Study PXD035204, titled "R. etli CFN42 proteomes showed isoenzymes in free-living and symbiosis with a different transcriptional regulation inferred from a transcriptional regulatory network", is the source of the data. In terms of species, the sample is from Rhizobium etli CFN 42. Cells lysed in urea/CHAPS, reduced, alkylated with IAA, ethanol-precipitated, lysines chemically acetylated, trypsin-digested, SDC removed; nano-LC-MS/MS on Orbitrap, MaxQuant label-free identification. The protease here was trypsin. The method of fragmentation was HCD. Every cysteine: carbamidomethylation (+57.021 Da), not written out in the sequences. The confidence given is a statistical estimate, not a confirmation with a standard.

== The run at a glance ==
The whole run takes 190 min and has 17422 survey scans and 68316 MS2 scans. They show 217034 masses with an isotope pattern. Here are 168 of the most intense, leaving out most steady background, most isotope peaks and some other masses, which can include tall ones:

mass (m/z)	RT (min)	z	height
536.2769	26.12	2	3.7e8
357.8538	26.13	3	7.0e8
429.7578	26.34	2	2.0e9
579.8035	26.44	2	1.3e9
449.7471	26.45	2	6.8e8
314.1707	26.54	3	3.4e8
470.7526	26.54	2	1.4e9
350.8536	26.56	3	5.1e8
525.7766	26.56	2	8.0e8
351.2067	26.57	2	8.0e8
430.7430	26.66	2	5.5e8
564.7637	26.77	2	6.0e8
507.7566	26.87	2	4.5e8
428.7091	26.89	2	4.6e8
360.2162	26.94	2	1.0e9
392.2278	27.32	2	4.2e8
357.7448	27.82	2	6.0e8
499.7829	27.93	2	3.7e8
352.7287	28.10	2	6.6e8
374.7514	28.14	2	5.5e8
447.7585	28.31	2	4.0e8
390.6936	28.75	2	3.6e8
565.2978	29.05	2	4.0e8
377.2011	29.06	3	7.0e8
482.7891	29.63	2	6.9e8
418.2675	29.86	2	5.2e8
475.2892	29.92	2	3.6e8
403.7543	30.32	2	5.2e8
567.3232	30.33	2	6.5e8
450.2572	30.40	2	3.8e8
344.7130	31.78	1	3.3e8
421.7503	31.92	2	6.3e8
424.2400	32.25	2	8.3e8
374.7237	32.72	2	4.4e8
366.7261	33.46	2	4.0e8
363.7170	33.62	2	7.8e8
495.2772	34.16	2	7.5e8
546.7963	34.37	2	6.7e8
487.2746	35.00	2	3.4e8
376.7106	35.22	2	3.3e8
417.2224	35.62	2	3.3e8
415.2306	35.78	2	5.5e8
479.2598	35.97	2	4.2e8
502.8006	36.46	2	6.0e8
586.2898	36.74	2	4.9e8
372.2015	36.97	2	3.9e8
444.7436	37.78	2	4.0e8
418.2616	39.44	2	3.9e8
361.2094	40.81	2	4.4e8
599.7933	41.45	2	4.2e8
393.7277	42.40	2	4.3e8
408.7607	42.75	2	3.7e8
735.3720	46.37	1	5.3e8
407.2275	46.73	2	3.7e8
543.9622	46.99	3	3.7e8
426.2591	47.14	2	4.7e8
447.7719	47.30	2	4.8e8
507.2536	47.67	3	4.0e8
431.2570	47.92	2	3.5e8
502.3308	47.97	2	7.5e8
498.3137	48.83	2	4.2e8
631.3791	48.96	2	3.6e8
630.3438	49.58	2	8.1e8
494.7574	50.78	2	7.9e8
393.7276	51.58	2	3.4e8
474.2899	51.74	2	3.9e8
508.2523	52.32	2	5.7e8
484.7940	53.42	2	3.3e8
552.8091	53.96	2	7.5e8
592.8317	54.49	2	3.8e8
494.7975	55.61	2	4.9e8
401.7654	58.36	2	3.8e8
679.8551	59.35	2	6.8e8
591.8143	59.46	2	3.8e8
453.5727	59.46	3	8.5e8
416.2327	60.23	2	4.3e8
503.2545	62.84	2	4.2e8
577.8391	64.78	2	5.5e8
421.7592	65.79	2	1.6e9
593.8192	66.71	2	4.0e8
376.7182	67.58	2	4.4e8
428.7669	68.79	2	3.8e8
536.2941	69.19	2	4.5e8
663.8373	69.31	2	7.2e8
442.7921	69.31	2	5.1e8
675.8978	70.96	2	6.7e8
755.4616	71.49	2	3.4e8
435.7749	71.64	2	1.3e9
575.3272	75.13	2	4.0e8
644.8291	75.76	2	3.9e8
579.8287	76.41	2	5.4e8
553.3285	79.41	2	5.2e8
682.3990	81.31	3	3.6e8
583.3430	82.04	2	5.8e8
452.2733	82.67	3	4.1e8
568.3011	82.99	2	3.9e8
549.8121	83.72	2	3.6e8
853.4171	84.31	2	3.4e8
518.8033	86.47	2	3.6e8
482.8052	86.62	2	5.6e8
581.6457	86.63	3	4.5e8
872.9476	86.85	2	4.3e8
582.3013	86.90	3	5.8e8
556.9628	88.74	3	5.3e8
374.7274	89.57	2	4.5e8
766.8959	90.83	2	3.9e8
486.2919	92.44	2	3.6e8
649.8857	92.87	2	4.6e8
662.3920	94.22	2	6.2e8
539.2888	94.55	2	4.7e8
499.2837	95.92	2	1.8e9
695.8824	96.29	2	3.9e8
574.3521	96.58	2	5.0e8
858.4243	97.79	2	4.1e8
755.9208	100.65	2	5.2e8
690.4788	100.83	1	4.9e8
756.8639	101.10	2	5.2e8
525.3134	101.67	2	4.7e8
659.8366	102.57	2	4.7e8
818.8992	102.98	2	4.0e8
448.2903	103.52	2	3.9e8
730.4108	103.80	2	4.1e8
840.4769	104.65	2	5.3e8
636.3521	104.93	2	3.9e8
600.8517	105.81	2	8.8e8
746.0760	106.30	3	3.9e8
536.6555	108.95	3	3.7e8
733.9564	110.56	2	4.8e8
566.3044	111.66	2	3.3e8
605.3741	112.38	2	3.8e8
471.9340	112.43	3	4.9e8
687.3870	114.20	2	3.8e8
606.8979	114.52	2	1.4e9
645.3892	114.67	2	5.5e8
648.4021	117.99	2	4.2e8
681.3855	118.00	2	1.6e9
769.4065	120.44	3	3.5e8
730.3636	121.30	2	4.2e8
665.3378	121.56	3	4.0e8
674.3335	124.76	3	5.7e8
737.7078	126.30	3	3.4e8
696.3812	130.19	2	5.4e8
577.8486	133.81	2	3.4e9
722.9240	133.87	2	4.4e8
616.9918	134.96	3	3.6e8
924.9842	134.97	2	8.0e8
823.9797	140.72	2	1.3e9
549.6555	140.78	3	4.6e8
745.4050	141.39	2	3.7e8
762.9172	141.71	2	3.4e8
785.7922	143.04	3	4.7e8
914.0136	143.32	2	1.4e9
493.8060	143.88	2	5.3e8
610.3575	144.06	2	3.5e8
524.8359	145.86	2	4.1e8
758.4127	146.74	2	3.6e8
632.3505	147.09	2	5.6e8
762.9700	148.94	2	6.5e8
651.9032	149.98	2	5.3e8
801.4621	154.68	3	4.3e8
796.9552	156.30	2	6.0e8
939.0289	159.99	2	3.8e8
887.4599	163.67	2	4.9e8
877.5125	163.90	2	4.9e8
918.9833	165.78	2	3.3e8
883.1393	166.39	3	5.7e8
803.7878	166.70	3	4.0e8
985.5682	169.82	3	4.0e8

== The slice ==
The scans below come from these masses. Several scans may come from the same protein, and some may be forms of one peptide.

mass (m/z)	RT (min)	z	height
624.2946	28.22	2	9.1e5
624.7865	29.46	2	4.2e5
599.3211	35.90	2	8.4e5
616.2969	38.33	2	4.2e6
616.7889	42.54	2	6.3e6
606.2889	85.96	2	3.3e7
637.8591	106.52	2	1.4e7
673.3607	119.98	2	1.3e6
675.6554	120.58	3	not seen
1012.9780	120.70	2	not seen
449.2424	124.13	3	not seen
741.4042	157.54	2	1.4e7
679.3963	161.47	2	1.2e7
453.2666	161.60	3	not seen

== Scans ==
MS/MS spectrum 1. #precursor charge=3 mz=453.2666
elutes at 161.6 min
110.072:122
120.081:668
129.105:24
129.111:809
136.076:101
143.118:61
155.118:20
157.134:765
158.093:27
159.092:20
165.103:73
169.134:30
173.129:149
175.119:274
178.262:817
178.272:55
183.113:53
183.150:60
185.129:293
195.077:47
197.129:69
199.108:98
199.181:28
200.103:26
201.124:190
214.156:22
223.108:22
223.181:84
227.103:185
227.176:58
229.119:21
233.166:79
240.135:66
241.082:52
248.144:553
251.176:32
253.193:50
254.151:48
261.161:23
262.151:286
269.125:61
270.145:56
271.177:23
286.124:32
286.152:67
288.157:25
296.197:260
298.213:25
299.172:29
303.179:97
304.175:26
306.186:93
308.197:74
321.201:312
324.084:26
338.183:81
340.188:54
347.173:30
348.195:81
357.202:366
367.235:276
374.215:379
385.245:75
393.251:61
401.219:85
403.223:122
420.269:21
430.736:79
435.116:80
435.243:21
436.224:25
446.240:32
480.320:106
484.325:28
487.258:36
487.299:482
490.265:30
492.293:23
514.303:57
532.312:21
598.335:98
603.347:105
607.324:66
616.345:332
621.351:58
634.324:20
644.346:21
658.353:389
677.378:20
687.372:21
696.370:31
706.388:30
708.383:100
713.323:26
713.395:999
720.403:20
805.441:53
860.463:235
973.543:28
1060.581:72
Fragment matches:
| m/z | ion |
|---|---|
| 120.081 | imm. F |
| 157.134 | a2 |
| 158.093 | y1-17 |
| 173.129 | internal LS-28 |
| 175.119 | y1 |
| 183.113 | internal LS-18 |
| 185.129 | b2 |
| 199.108 | internal PE-28 |
| 199.181 | internal IL-28 |
| 200.103 | internal AQ |
| 201.124 | internal LS |
| 227.103 | internal PE |
| 227.176 | internal IL |
| 233.166 | internal IF-28 |
| 261.161 | internal IF |
| 286.152 | y2-17 |
| 298.213 | b3 |
| 303.179 | y2 |
| 340.188 | internal PEI |
| 348.195 | y6-18^2 |
| 357.202 | y6^2 |
| 367.235 | b4-18 |
| 374.215 | y3 |
| 385.245 | b4 |
| 430.736 | y7^2 |
| 480.320 | b5-18 |
| 487.258 | internal IFPE |
| 487.299 | y4 |
| 598.335 | y5-18 |
| 616.345 | y5 |
| 696.370 | y6-17 |
| 713.395 | y6 |
| 860.463 | y7 |
| 973.543 | y8 |
| 1060.581 | y9 |
Peptide call: AILSIFPEIAQR (near certain)

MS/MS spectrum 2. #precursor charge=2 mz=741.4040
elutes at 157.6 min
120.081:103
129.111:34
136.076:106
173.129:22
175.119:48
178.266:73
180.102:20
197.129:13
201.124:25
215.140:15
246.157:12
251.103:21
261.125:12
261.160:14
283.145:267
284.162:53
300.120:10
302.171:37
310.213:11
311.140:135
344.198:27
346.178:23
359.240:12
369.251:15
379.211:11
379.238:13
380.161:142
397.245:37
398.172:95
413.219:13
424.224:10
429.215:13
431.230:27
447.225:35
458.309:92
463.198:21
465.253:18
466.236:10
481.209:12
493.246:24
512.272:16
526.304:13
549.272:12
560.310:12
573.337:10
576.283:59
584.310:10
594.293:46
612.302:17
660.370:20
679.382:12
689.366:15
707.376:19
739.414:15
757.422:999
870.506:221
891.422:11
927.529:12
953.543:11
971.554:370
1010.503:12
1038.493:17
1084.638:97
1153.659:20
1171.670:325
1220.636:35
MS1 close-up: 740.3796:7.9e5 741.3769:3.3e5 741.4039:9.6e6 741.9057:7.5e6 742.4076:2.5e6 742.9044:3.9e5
Fragment matches:
| m/z | ion |
|---|---|
| 120.081 | imm. F |
| 136.076 | imm. Y |
| 173.129 | internal SL-28 |
| 175.119 | y1 |
| 197.129 | internal LT-18 |
| 201.124 | internal SL |
| 215.140 | internal LT |
| 246.157 | y2 |
| 251.103 | internal YS |
| 283.145 | a2 |
| 284.162 | internal SLT-18 |
| 300.120 | internal PSD |
| 302.171 | internal SLT |
| 311.140 | b2 |
| 359.240 | y3 |
| 379.211 | y7^2 |
| 380.161 | b3-18 |
| 398.172 | b3 |
| 458.309 | y4 |
| 493.246 | b4-18 |
| 512.272 | internal PSDVL |
| 573.337 | y5 |
| 584.310 | a5 |
| 594.293 | b5-18 |
| 612.302 | b5 |
| 660.370 | y6 |
| 707.376 | b6-18 |
| 739.414 | y7-18 |
| 757.422 | y7 |
| 870.506 | y8 |
| 953.543 | y9-18 |
| 971.554 | y9 |
| 1084.638 | y10 |
| 1153.659 | y11-18 |
| 1171.670 | y11 |
Peptide call: FYSLTIPSDVLAR (near certain)

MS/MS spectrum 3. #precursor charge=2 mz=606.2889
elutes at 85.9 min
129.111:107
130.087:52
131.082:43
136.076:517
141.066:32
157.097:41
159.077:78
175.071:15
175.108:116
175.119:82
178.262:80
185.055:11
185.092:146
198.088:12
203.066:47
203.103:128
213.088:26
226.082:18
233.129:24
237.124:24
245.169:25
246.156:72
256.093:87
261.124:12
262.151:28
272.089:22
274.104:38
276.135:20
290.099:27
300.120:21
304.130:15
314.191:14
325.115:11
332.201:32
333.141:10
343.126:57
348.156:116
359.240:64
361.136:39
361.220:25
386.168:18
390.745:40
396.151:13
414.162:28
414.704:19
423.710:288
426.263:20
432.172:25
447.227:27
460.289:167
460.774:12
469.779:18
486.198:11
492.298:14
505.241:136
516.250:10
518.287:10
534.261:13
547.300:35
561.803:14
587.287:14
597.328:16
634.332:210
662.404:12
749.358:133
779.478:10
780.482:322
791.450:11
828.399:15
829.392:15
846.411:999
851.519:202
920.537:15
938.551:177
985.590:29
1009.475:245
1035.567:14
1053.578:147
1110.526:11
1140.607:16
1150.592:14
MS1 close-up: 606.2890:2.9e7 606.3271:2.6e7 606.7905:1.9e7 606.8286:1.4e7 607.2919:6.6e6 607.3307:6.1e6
Fragment matches:
| m/z | ion |
|---|---|
| 136.076 | imm. Y |
| 175.071 | internal DS-28 |
| 175.108 | a2 |
| 175.119 | y1 |
| 185.055 | internal DS-18 |
| 185.092 | b2-18 |
| 203.066 | internal DS |
| 203.103 | b2 |
| 213.088 | internal PD |
| 233.129 | internal YP-28 |
| 261.124 | internal YP |
| 262.151 | y2 |
| 300.120 | internal PDS |
| 348.156 | b3-18 |
| 361.220 | y3 |
| 414.704 | y7-18^2 |
| 423.710 | y7^2 |
| 486.198 | internal PDSW |
| 505.241 | y8^2 |
| 547.300 | y4 |
| 634.332 | y5 |
| 749.358 | y6 |
| 828.399 | y7-18 |
| 829.392 | y7-17 |
| 846.411 | y7 |
| 1009.475 | y8 |
| 1110.526 | y9 |
Peptide call: TTYPDSWVSR (near certain)

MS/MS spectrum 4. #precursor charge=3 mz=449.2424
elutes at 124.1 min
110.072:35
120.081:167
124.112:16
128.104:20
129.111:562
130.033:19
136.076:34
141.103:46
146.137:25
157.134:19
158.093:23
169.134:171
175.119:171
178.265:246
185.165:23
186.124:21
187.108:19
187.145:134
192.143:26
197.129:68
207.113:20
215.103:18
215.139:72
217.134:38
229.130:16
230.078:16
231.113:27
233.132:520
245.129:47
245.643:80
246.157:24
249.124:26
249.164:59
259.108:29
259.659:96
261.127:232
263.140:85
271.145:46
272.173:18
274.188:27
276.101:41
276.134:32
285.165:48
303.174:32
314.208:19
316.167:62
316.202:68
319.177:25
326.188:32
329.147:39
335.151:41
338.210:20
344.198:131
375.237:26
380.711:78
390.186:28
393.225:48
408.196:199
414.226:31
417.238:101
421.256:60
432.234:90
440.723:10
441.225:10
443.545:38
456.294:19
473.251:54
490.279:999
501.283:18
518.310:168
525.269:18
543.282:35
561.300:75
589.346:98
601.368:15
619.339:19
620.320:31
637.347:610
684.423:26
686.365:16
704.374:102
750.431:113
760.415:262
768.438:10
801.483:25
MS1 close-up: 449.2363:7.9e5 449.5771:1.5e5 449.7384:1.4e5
Fragment matches:
| m/z | ion |
|---|---|
| 120.081 | imm. F |
| 158.093 | y1-17 |
| 175.119 | y1 |
| 187.145 | a2 |
| 197.129 | b2-18 |
| 215.139 | b2 |
| 259.659 | y4^2 |
| 274.188 | y2 |
| 314.208 | b3 |
| 421.256 | y3 |
| 501.283 | y4-17 |
| 518.310 | y4 |
| 525.269 | b5-18 |
| 543.282 | b5 |
| 589.346 | y5 |
| 686.365 | y6-18 |
| 704.374 | y6 |
Peptide call: TIVDNVDAPFVR (near certain)
Another precursor seems to contribute: M[+15.9949]LFPFAR, 2+, precursor 449.24. Ions: y2 246.157, b2 261.127, y3 393.225, b3 408.196, y4 490.279, y5 637.347, y6 750.431

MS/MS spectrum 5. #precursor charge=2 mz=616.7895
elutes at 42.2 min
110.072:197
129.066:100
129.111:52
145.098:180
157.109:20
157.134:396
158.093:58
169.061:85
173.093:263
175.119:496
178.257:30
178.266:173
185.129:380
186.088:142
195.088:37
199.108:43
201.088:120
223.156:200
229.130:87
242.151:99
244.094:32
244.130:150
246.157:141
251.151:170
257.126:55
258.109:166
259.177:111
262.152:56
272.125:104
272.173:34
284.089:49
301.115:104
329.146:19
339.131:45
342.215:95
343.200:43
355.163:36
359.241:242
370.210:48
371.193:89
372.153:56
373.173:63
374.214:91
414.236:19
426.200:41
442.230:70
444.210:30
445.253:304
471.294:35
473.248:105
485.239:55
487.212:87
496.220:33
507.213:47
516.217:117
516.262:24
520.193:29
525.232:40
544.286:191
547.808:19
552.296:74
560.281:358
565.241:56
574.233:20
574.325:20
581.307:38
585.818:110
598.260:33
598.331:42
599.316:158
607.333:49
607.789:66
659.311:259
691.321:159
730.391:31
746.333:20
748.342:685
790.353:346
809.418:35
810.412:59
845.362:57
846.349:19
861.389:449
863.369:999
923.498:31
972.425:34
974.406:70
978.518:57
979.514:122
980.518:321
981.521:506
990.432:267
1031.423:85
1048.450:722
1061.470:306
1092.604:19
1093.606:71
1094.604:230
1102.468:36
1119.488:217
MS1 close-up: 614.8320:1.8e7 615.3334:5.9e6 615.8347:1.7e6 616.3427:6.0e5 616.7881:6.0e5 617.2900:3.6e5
Fragment matches:
| m/z | ion |
|---|---|
| 129.066 | internal AG |
| 157.109 | y1-18 |
| 157.134 | a2 |
| 158.093 | y1-17 |
| 175.119 | y1 |
| 185.129 | b2 |
| 186.088 | internal GQ |
| 229.130 | y2-17 |
| 242.151 | b3 |
| 244.094 | internal QN[+0.9840] |
| 246.157 | y2 |
| 257.126 | internal AGQ |
| 301.115 | internal GQN[+0.9840] |
| 342.215 | a4 |
| 370.210 | b4 |
| 372.153 | internal AGQN[+0.9840] |
| 374.214 | y3 |
| 445.253 | y4 |
| 485.239 | b5 |
| 487.212 | y9-18^2 |
| 496.220 | y9^2 |
| 516.217 | y10-17^2 |
| 525.232 | b6-17 |
| 560.281 | y5 |
| 607.789 | precursor-18^2 |
| 691.321 | y6 |
| 748.342 | y7 |
| 845.362 | y8-18 |
| 846.349 | y8-17 |
| 863.369 | y8 |
| 974.406 | y9-17 |
| 1031.423 | y10-17 |
| 1048.450 | y10 |
| 1102.468 | y11-17 |
| 1119.488 | y11 |
Peptide call: LAGQN[+0.9840]GMDAQAR (near certain)

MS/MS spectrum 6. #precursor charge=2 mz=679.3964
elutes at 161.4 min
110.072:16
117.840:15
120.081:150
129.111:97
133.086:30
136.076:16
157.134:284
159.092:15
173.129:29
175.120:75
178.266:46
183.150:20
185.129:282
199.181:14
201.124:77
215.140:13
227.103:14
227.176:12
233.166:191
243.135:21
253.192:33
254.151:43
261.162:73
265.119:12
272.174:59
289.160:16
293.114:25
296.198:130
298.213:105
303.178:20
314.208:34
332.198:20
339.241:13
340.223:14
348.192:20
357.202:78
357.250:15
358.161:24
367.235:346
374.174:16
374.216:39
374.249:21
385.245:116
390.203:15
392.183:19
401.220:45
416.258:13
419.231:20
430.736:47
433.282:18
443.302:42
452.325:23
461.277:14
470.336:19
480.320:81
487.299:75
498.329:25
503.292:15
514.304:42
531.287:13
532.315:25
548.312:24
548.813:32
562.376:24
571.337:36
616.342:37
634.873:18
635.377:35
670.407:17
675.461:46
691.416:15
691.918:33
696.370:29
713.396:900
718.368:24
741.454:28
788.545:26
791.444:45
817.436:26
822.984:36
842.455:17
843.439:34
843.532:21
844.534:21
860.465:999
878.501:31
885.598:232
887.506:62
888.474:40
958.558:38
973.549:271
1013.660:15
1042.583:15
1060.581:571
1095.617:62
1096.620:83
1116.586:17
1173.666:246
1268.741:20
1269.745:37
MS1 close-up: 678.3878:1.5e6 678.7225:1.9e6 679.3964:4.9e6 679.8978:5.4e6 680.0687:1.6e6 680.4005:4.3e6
Same neutral mass as scan 1, in a different charge state and at about the same time. Shared peaks include that scan's y4, y5, y6, y6^2, y7, y7^2, y8 and y9.
Fragment matches:
| m/z | ion |
|---|---|
| 120.081 | imm. F |
| 157.134 | a2 |
| 173.129 | internal LS-28 |
| 175.120 | y1 |
| 185.129 | b2 |
| 199.181 | internal IL-28 |
| 201.124 | internal LS |
| 215.140 | internal EI-28 |
| 227.103 | internal PE |
| 227.176 | internal IL |
| 233.166 | internal IF-28 |
| 243.135 | internal EI |
| 261.162 | internal IF |
| 296.198 | internal ILS-18 |
| 298.213 | b3 |
| 303.178 | y2 |
| 314.208 | internal ILS |
| 348.192 | y6-18^2 |
| 357.202 | y6^2 |
| 357.250 | a4 |
| 367.235 | b4-18 |
| 374.174 | internal FPE |
| 374.216 | y3 |
| 385.245 | b4 |
| 430.736 | y7^2 |
| 461.277 | internal LSIF |
| 470.336 | a5 |
| 480.320 | b5-18 |
| 487.299 | y4 |
| 498.329 | b5 |
| 616.342 | y5 |
| 634.873 | y11-18^2 |
| 696.370 | y6-17 |
| 713.396 | y6 |
| 842.455 | y7-18 |
| 843.439 | y7-17 |
| 860.465 | y7 |
| 973.549 | y8 |
| 1060.581 | y9 |
| 1173.666 | y10 |
| 1268.741 | y11-18 |
Peptide call: AILSIFPEIAQR (near certain)

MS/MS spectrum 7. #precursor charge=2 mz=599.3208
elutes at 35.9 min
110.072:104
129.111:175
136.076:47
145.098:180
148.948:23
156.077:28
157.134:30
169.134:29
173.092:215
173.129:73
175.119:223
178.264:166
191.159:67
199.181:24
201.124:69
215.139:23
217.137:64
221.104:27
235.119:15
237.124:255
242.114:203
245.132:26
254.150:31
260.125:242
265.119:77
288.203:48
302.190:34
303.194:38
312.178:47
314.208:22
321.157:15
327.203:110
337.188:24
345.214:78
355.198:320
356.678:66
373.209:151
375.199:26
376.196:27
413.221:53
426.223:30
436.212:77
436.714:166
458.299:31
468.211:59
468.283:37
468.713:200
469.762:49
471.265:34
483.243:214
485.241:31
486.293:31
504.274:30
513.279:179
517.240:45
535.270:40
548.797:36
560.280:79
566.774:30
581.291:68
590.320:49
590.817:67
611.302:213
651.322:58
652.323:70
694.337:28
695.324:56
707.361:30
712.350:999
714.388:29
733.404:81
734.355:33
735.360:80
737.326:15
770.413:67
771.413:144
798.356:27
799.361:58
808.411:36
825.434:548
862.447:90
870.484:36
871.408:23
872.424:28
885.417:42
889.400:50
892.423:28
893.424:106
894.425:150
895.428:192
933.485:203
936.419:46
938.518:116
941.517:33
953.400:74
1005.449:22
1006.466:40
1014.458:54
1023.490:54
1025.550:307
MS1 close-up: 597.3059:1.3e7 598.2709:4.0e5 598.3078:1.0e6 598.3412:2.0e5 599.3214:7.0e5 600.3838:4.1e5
Fragment matches:
| m/z | ion |
|---|---|
| 110.072 | imm. H |
| 145.098 | a2 |
| 173.092 | b2 |
| 173.129 | internal SL-28 |
| 175.119 | y1 |
| 201.124 | internal SL |
| 215.139 | internal IT |
| 242.114 | b3-18 |
| 260.125 | b3 |
| 312.178 | y2 |
| 314.208 | internal SLI |
| 345.214 | a4 |
| 355.198 | b4-18 |
| 356.678 | y6^2 |
| 373.209 | b4 |
| 413.221 | y7^2 |
| 426.223 | y3 |
| 458.299 | a5 |
| 468.283 | b5-18 |
| 469.762 | y8^2 |
| 483.243 | y4 |
| 486.293 | b5 |
| 504.274 | y9-18^2 |
| 513.279 | y9^2 |
| 548.797 | y10^2 |
| 590.320 | precursor-18^2 |
| 590.817 | precursor-18^2 isotope |
| 611.302 | y5 |
| 694.337 | y6-18 |
| 695.324 | y6-17 |
| 712.350 | y6 |
| 808.411 | y7-17 |
| 825.434 | y7 |
| 938.518 | y8 |
| 1025.550 | y9 |
Peptide call: TASLITQGNHR (near certain)

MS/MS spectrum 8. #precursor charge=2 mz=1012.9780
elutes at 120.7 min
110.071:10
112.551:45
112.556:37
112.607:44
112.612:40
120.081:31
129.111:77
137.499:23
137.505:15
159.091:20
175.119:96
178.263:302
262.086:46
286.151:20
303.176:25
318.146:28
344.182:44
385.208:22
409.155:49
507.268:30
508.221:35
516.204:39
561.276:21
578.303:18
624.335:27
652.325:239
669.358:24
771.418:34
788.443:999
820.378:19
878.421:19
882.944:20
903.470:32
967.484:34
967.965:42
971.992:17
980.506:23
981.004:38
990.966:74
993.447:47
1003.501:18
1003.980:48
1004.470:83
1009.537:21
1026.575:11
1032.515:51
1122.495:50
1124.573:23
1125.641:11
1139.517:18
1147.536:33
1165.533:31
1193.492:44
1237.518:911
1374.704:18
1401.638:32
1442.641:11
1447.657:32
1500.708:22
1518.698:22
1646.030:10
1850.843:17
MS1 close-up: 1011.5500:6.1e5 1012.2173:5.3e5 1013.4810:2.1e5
Fragment matches:
| m/z | ion |
|---|---|
| 120.081 | imm. F |
| 175.119 | y1 |
| 262.086 | b2 |
| 286.151 | y2-17 |
| 303.176 | y2 |
| 409.155 | b3 |
| 507.268 | y4 |
| 508.221 | b4 |
| 516.204 | internal DRDE |
| 561.276 | y5-17 |
| 578.303 | y5 |
| 652.325 | y11^2 |
| 771.418 | y7-17 |
| 788.443 | y7 |
| 878.421 | b7 |
| 903.470 | y8 |
| 993.447 | b8 |
| 1003.980 | precursor-18^2 |
| 1004.470 | precursor-17^2 |
| 1032.515 | y9 |
| 1122.495 | b9 |
| 1147.536 | y10 |
| 1237.518 | b10 |
| 1401.638 | y12-17 |
| 1447.657 | b12 |
| 1518.698 | b13 |
| 1850.843 | b16 |
Peptide call: TCFVVDRDEDPIAGFQR (near certain)

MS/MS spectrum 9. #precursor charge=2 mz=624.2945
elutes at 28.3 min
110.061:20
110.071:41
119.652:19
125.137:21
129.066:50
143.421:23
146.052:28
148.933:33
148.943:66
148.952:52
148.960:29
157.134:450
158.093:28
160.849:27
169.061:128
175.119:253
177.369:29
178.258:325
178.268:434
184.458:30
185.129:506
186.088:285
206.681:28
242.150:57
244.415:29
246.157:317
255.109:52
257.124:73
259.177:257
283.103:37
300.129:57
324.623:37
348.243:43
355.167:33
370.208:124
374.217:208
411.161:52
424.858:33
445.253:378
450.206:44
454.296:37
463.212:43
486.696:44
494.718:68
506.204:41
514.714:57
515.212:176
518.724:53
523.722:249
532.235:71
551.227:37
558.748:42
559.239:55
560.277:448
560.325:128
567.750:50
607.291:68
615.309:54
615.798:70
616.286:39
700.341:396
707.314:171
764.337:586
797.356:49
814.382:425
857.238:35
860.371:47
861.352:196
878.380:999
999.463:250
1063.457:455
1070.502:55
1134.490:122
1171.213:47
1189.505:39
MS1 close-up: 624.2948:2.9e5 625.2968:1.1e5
Relative to scan 5, this peptide measures about 15.01 Da heavier. Recurring here: that scan's b2, b3, b4, y1, y2, y3, y4 and y5. Moved by the same mass: that scan's y8 to 878.380, y10 to 1063.457, y11 to 1134.490.
Fragment matches:
| m/z | ion |
|---|---|
| 129.066 | internal AG |
| 157.134 | a2 |
| 158.093 | y1-17 |
| 175.119 | y1 |
| 185.129 | b2 |
| 186.088 | internal GQ |
| 242.150 | b3 |
| 246.157 | y2 |
| 257.124 | internal AGQ |
| 300.129 | internal GQN |
| 370.208 | b4 |
| 374.217 | y3 |
| 445.253 | y4 |
| 494.718 | y9-18^2 |
| 523.722 | y10-17^2 |
| 532.235 | y10^2 |
| 558.748 | y11-18^2 |
| 559.239 | y11-17^2 |
| 560.277 | y5 |
| 567.750 | y11^2 |
| 700.341 | y7-64 |
| 707.314 | y6 |
| 764.337 | y7 |
| 814.382 | y8-64 |
| 860.371 | y8-18 |
| 861.352 | y8-17 |
| 878.380 | y8 |
| 999.463 | y10-64 |
| 1063.457 | y10 |
| 1070.502 | y11-64 |
| 1134.490 | y11 |
Peptide call: LAGQNGM[+15.9949]DAQAR (near certain)

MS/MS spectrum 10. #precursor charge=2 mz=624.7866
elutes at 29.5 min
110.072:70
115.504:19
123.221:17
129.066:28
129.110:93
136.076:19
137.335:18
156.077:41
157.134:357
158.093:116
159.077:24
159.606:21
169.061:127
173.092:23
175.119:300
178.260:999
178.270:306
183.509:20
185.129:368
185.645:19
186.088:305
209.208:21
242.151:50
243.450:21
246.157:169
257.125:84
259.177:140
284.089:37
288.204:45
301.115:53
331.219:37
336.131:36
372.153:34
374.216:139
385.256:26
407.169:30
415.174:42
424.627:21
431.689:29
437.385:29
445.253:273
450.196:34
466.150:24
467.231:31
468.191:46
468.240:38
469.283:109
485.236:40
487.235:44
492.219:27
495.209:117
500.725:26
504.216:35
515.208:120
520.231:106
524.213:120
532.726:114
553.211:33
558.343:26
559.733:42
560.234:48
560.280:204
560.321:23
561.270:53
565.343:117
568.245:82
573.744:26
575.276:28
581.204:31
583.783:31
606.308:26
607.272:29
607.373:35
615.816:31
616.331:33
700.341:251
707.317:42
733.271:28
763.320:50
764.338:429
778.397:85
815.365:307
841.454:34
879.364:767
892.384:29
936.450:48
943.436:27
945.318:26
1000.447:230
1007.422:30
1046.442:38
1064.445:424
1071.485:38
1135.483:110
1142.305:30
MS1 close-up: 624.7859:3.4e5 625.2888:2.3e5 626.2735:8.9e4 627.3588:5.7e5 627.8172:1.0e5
Against scan 9, the neutral mass is about 0.98 Da heavier. The peaks in common include that scan's b3, y1, y2, y3, y4, y5, y6 and y7. Shifted by that mass, divided by the ion's charge: that scan's y8 to 879.364, y10 to 1064.445, y10^2 to 532.726, y11 to 1135.483, y11^2 to 568.245.
Fragment matches:
| m/z | ion |
|---|---|
| 129.066 | internal AG |
| 157.134 | a2 |
| 158.093 | y1-17 |
| 175.119 | y1 |
| 185.129 | b2 |
| 186.088 | internal GQ |
| 242.151 | b3 |
| 246.157 | y2 |
| 257.125 | internal AGQ |
| 301.115 | internal GQN[+0.9840] |
| 372.153 | internal AGQN[+0.9840] |
| 374.216 | y3 |
| 445.253 | y4 |
| 467.231 | b5-18 |
| 485.236 | b5 |
| 495.209 | y9-18^2 |
| 500.725 | y10-64^2 |
| 504.216 | y9^2 |
| 524.213 | y10-17^2 |
| 532.726 | y10^2 |
| 559.733 | y11-17^2 |
| 560.234 | y11-17^2 isotope |
| 560.280 | y5 |
| 568.245 | y11^2 |
| 700.341 | y7-64 |
| 707.317 | y6 |
| 764.338 | y7 |
| 815.365 | y8-64 |
| 879.364 | y8 |
| 1000.447 | y10-64 |
| 1007.422 | y9 |
| 1046.442 | y10-18 |
| 1064.445 | y10 |
| 1071.485 | y11-64 |
| 1135.483 | y11 |
Peptide call: LAGQN[+0.9840]GM[+15.9949]DAQAR (near certain)

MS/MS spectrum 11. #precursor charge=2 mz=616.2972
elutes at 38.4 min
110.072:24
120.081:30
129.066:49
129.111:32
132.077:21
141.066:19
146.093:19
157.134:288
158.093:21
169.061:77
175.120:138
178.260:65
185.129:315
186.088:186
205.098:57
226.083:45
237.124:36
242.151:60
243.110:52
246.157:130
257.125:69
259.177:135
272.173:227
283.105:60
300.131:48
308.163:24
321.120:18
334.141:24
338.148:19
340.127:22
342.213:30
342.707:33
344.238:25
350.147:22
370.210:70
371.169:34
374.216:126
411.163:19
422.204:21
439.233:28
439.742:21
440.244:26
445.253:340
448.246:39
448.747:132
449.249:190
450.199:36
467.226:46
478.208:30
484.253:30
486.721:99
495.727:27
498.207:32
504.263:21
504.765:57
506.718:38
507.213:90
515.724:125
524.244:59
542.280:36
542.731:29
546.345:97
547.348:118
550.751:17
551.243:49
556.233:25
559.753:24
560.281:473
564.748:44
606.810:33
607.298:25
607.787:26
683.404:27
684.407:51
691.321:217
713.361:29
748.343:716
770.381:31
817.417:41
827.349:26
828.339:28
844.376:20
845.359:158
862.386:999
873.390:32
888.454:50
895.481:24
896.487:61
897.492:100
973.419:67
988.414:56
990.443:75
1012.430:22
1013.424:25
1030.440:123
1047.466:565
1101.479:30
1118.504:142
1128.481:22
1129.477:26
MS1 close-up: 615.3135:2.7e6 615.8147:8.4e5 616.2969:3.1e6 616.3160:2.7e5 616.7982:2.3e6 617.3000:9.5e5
Against scan 5, this peptide measures about 0.98 Da lighter. The peaks in common include scan 5's b4, y1, y2, y3, y4, y5, y6 and y7. Shifted by that mass, divided by the ion's charge: scan 5's b5 to 484.253, y8 to 862.386, y9^2 to 495.727, y10 to 1047.466, y11 to 1118.504.
Fragment matches:
| m/z | ion |
|---|---|
| 129.066 | internal AG |
| 157.134 | a2 |
| 158.093 | y1-17 |
| 175.120 | y1 |
| 185.129 | b2 |
| 186.088 | internal GQ |
| 242.151 | b3 |
| 243.110 | internal QN |
| 246.157 | y2 |
| 257.125 | internal AGQ |
| 300.131 | internal GQN |
| 342.213 | a4 |
| 370.210 | b4 |
| 371.169 | internal AGQN |
| 374.216 | y3 |
| 445.253 | y4 |
| 467.226 | b5-17 |
| 484.253 | b5 |
| 486.721 | y9-18^2 |
| 495.727 | y9^2 |
| 515.724 | y10-17^2 |
| 550.751 | y11-18^2 |
| 551.243 | y11-17^2 |
| 559.753 | y11^2 |
| 560.281 | y5 |
| 607.298 | precursor-18^2 |
| 607.787 | precursor-17^2 |
| 691.321 | y6 |
| 748.343 | y7 |
| 844.376 | y8-18 |
| 845.359 | y8-17 |
| 862.386 | y8 |
| 973.419 | y9-17 |
| 990.443 | y9 |
| 1030.440 | y10-17 |
| 1047.466 | y10 |
| 1101.479 | y11-17 |
| 1118.504 | y11 |
Peptide call: LAGQNGMDAQAR (near certain)

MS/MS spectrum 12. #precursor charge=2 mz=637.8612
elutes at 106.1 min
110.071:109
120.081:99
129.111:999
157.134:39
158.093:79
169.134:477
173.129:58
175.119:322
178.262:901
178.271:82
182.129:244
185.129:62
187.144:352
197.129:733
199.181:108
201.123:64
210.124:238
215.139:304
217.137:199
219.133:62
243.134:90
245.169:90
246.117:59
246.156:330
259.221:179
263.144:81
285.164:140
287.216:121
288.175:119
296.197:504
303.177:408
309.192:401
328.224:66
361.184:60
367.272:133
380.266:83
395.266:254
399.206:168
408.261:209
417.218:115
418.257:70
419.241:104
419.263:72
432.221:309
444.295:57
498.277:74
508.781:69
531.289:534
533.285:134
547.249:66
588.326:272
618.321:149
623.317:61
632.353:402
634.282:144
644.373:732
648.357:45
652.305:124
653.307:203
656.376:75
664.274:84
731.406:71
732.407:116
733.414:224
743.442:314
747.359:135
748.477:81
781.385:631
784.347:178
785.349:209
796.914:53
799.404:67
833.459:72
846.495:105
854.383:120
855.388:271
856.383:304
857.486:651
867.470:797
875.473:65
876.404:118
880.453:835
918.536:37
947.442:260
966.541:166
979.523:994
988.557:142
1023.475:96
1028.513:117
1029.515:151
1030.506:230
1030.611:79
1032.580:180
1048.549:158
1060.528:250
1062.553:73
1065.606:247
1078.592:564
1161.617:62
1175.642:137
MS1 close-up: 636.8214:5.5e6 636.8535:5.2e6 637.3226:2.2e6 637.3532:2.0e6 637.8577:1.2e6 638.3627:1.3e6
Fragment matches:
| m/z | ion |
|---|---|
| 158.093 | y1-17 |
| 169.134 | a2 |
| 175.119 | y1 |
| 197.129 | b2 |
| 296.197 | b3 |
| 367.272 | a4 |
| 395.266 | b4 |
| 432.221 | y7-17^2 |
| 531.289 | y9-17^2 |
| 588.326 | y10^2 |
| 618.321 | y5 |
| 781.385 | y6 |
| 880.453 | y7 |
| 979.523 | y8 |
| 1078.592 | y9 |
| 1175.642 | y10 |
Peptide call: VPVVVYNELSR (near certain)

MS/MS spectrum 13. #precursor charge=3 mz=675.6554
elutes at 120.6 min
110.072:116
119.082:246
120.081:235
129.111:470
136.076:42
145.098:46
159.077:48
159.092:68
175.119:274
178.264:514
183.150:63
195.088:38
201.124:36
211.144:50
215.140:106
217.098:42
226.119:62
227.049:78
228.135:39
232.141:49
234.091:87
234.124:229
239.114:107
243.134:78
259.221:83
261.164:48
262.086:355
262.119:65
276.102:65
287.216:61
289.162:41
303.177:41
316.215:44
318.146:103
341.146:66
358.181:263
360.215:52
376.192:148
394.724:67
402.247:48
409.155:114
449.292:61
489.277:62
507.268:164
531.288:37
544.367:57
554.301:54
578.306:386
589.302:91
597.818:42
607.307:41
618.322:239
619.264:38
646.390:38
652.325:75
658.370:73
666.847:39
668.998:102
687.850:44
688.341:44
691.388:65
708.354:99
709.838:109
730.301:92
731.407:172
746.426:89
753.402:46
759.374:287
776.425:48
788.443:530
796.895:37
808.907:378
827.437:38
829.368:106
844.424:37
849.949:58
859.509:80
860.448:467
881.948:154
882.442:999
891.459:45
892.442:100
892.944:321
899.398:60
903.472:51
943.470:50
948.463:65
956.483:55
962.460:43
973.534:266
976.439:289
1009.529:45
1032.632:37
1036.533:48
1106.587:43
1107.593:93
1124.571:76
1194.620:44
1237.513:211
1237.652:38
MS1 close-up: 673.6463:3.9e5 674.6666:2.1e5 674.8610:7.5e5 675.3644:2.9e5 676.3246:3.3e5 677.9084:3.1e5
Same neutral mass as scan 8, in a different charge state and at about the same time. The peaks in common include scan 8's b10, y1, y2, y4, y5, y7, y8 and y11^2.
Fragment matches:
| m/z | ion |
|---|---|
| 120.081 | imm. F |
| 175.119 | y1 |
| 234.091 | a2 |
| 262.086 | b2 |
| 303.177 | y2 |
| 394.724 | y7^2 |
| 409.155 | b3 |
| 507.268 | y4 |
| 578.306 | y5 |
| 619.264 | b10^2 |
| 652.325 | y11^2 |
| 691.388 | y6 |
| 709.838 | y12^2 |
| 759.374 | y13^2 |
| 788.443 | y7 |
| 808.907 | y14^2 |
| 882.442 | y15^2 |
| 903.472 | y8 |
| 962.460 | y16^2 |
| 1237.513 | b10 |
Peptide call: TCFVVDRDEDPIAGFQR (near certain)

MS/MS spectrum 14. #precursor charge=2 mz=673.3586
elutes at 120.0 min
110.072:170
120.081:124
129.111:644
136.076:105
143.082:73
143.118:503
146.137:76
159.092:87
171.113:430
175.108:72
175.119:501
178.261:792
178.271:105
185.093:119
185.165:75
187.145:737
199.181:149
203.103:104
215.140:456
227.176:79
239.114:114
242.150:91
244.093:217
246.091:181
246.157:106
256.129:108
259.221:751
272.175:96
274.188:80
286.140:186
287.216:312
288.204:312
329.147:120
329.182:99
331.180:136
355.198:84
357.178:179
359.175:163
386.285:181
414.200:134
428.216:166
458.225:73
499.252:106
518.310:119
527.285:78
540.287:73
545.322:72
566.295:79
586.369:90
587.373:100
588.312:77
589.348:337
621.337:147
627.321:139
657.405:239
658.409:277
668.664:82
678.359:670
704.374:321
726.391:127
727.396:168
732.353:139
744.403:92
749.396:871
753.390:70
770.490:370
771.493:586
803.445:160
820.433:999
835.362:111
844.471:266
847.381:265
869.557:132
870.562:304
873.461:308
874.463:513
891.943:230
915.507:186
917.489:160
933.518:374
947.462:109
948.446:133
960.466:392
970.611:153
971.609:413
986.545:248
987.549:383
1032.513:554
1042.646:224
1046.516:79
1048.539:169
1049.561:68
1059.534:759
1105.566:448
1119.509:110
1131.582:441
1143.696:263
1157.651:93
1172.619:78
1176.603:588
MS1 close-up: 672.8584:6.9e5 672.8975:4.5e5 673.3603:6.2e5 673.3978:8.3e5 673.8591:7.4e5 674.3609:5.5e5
The same neutral mass as scan 4, at another charge, but 4 min earlier. The peaks in common include that scan's b2, y1, y2, y4, y5 and y6.
Fragment matches:
| m/z | ion |
|---|---|
| 120.081 | imm. F |
| 175.119 | y1 |
| 187.145 | a2 |
| 215.140 | b2 |
| 274.188 | y2 |
| 518.310 | y4 |
| 566.295 | y10^2 |
| 589.348 | y5 |
| 704.374 | y6 |
| 803.445 | y7 |
| 917.489 | y8 |
| 1032.513 | y9 |
| 1131.582 | y10 |
Peptide call: TIVDNVDAPFVR (near certain)
Another precursor seems to contribute: AVAGDLAAGGEFLR, 2+, precursor 673.86. Ions: b2 171.113, b3 242.150, y2 288.204, b5 414.200, b6 527.285, y5 621.337, y6 678.359, y7 749.396, y8 820.433, y9 933.518, y10 1048.539, y11 1105.566, y12 1176.603

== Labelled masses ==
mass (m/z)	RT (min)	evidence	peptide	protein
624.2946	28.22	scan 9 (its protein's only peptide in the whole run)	LAGQNGM[+15.9949]DAQAR	rbsK (rests on one peptide)
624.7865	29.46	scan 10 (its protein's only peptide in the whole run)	LAGQN[+0.9840]GM[+15.9949]DAQAR	rbsK (rests on one peptide)
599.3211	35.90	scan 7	TASLITQGNHR	Hypothetical conserved protein (Q2K645)
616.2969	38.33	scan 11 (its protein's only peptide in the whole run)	LAGQNGMDAQAR	rbsK (rests on one peptide)
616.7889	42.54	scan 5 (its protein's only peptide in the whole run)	LAGQN[+0.9840]GMDAQAR	rbsK (rests on one peptide)
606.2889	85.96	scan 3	TTYPDSWVSR	cinRa
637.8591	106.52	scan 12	VPVVVYNELSR	Hypothetical conserved protein (Q2K645)
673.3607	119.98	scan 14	TIVDNVDAPFVR	cinRa
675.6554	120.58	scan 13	TCFVVDRDEDPIAGFQR	Hypothetical conserved protein (Q2K645)
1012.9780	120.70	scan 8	TCFVVDRDEDPIAGFQR	Hypothetical conserved protein (Q2K645)
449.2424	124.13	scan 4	TIVDNVDAPFVR	cinRa
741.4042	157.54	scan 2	FYSLTIPSDVLAR	Hypothetical conserved protein (Q2K645)
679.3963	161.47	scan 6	AILSIFPEIAQR	Hypothetical conserved protein (Q2K645)
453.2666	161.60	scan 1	AILSIFPEIAQR	Hypothetical conserved protein (Q2K645)

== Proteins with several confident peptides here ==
- Scans 1, 2, 6, 7, 8, 12 and 13: 5 peptides of Hypothetical conserved protein (RHE_CH02924, Q2K645). These scans cover residues 14-54, 128-138 and 262-273 of its 327 residues.
- Scans 3, 4 and 14: 2 peptides of Autoinducer transcriptional regulator protein (cinRa, Q2K2Q3). These scans cover residues 61-82 of its 261 residues.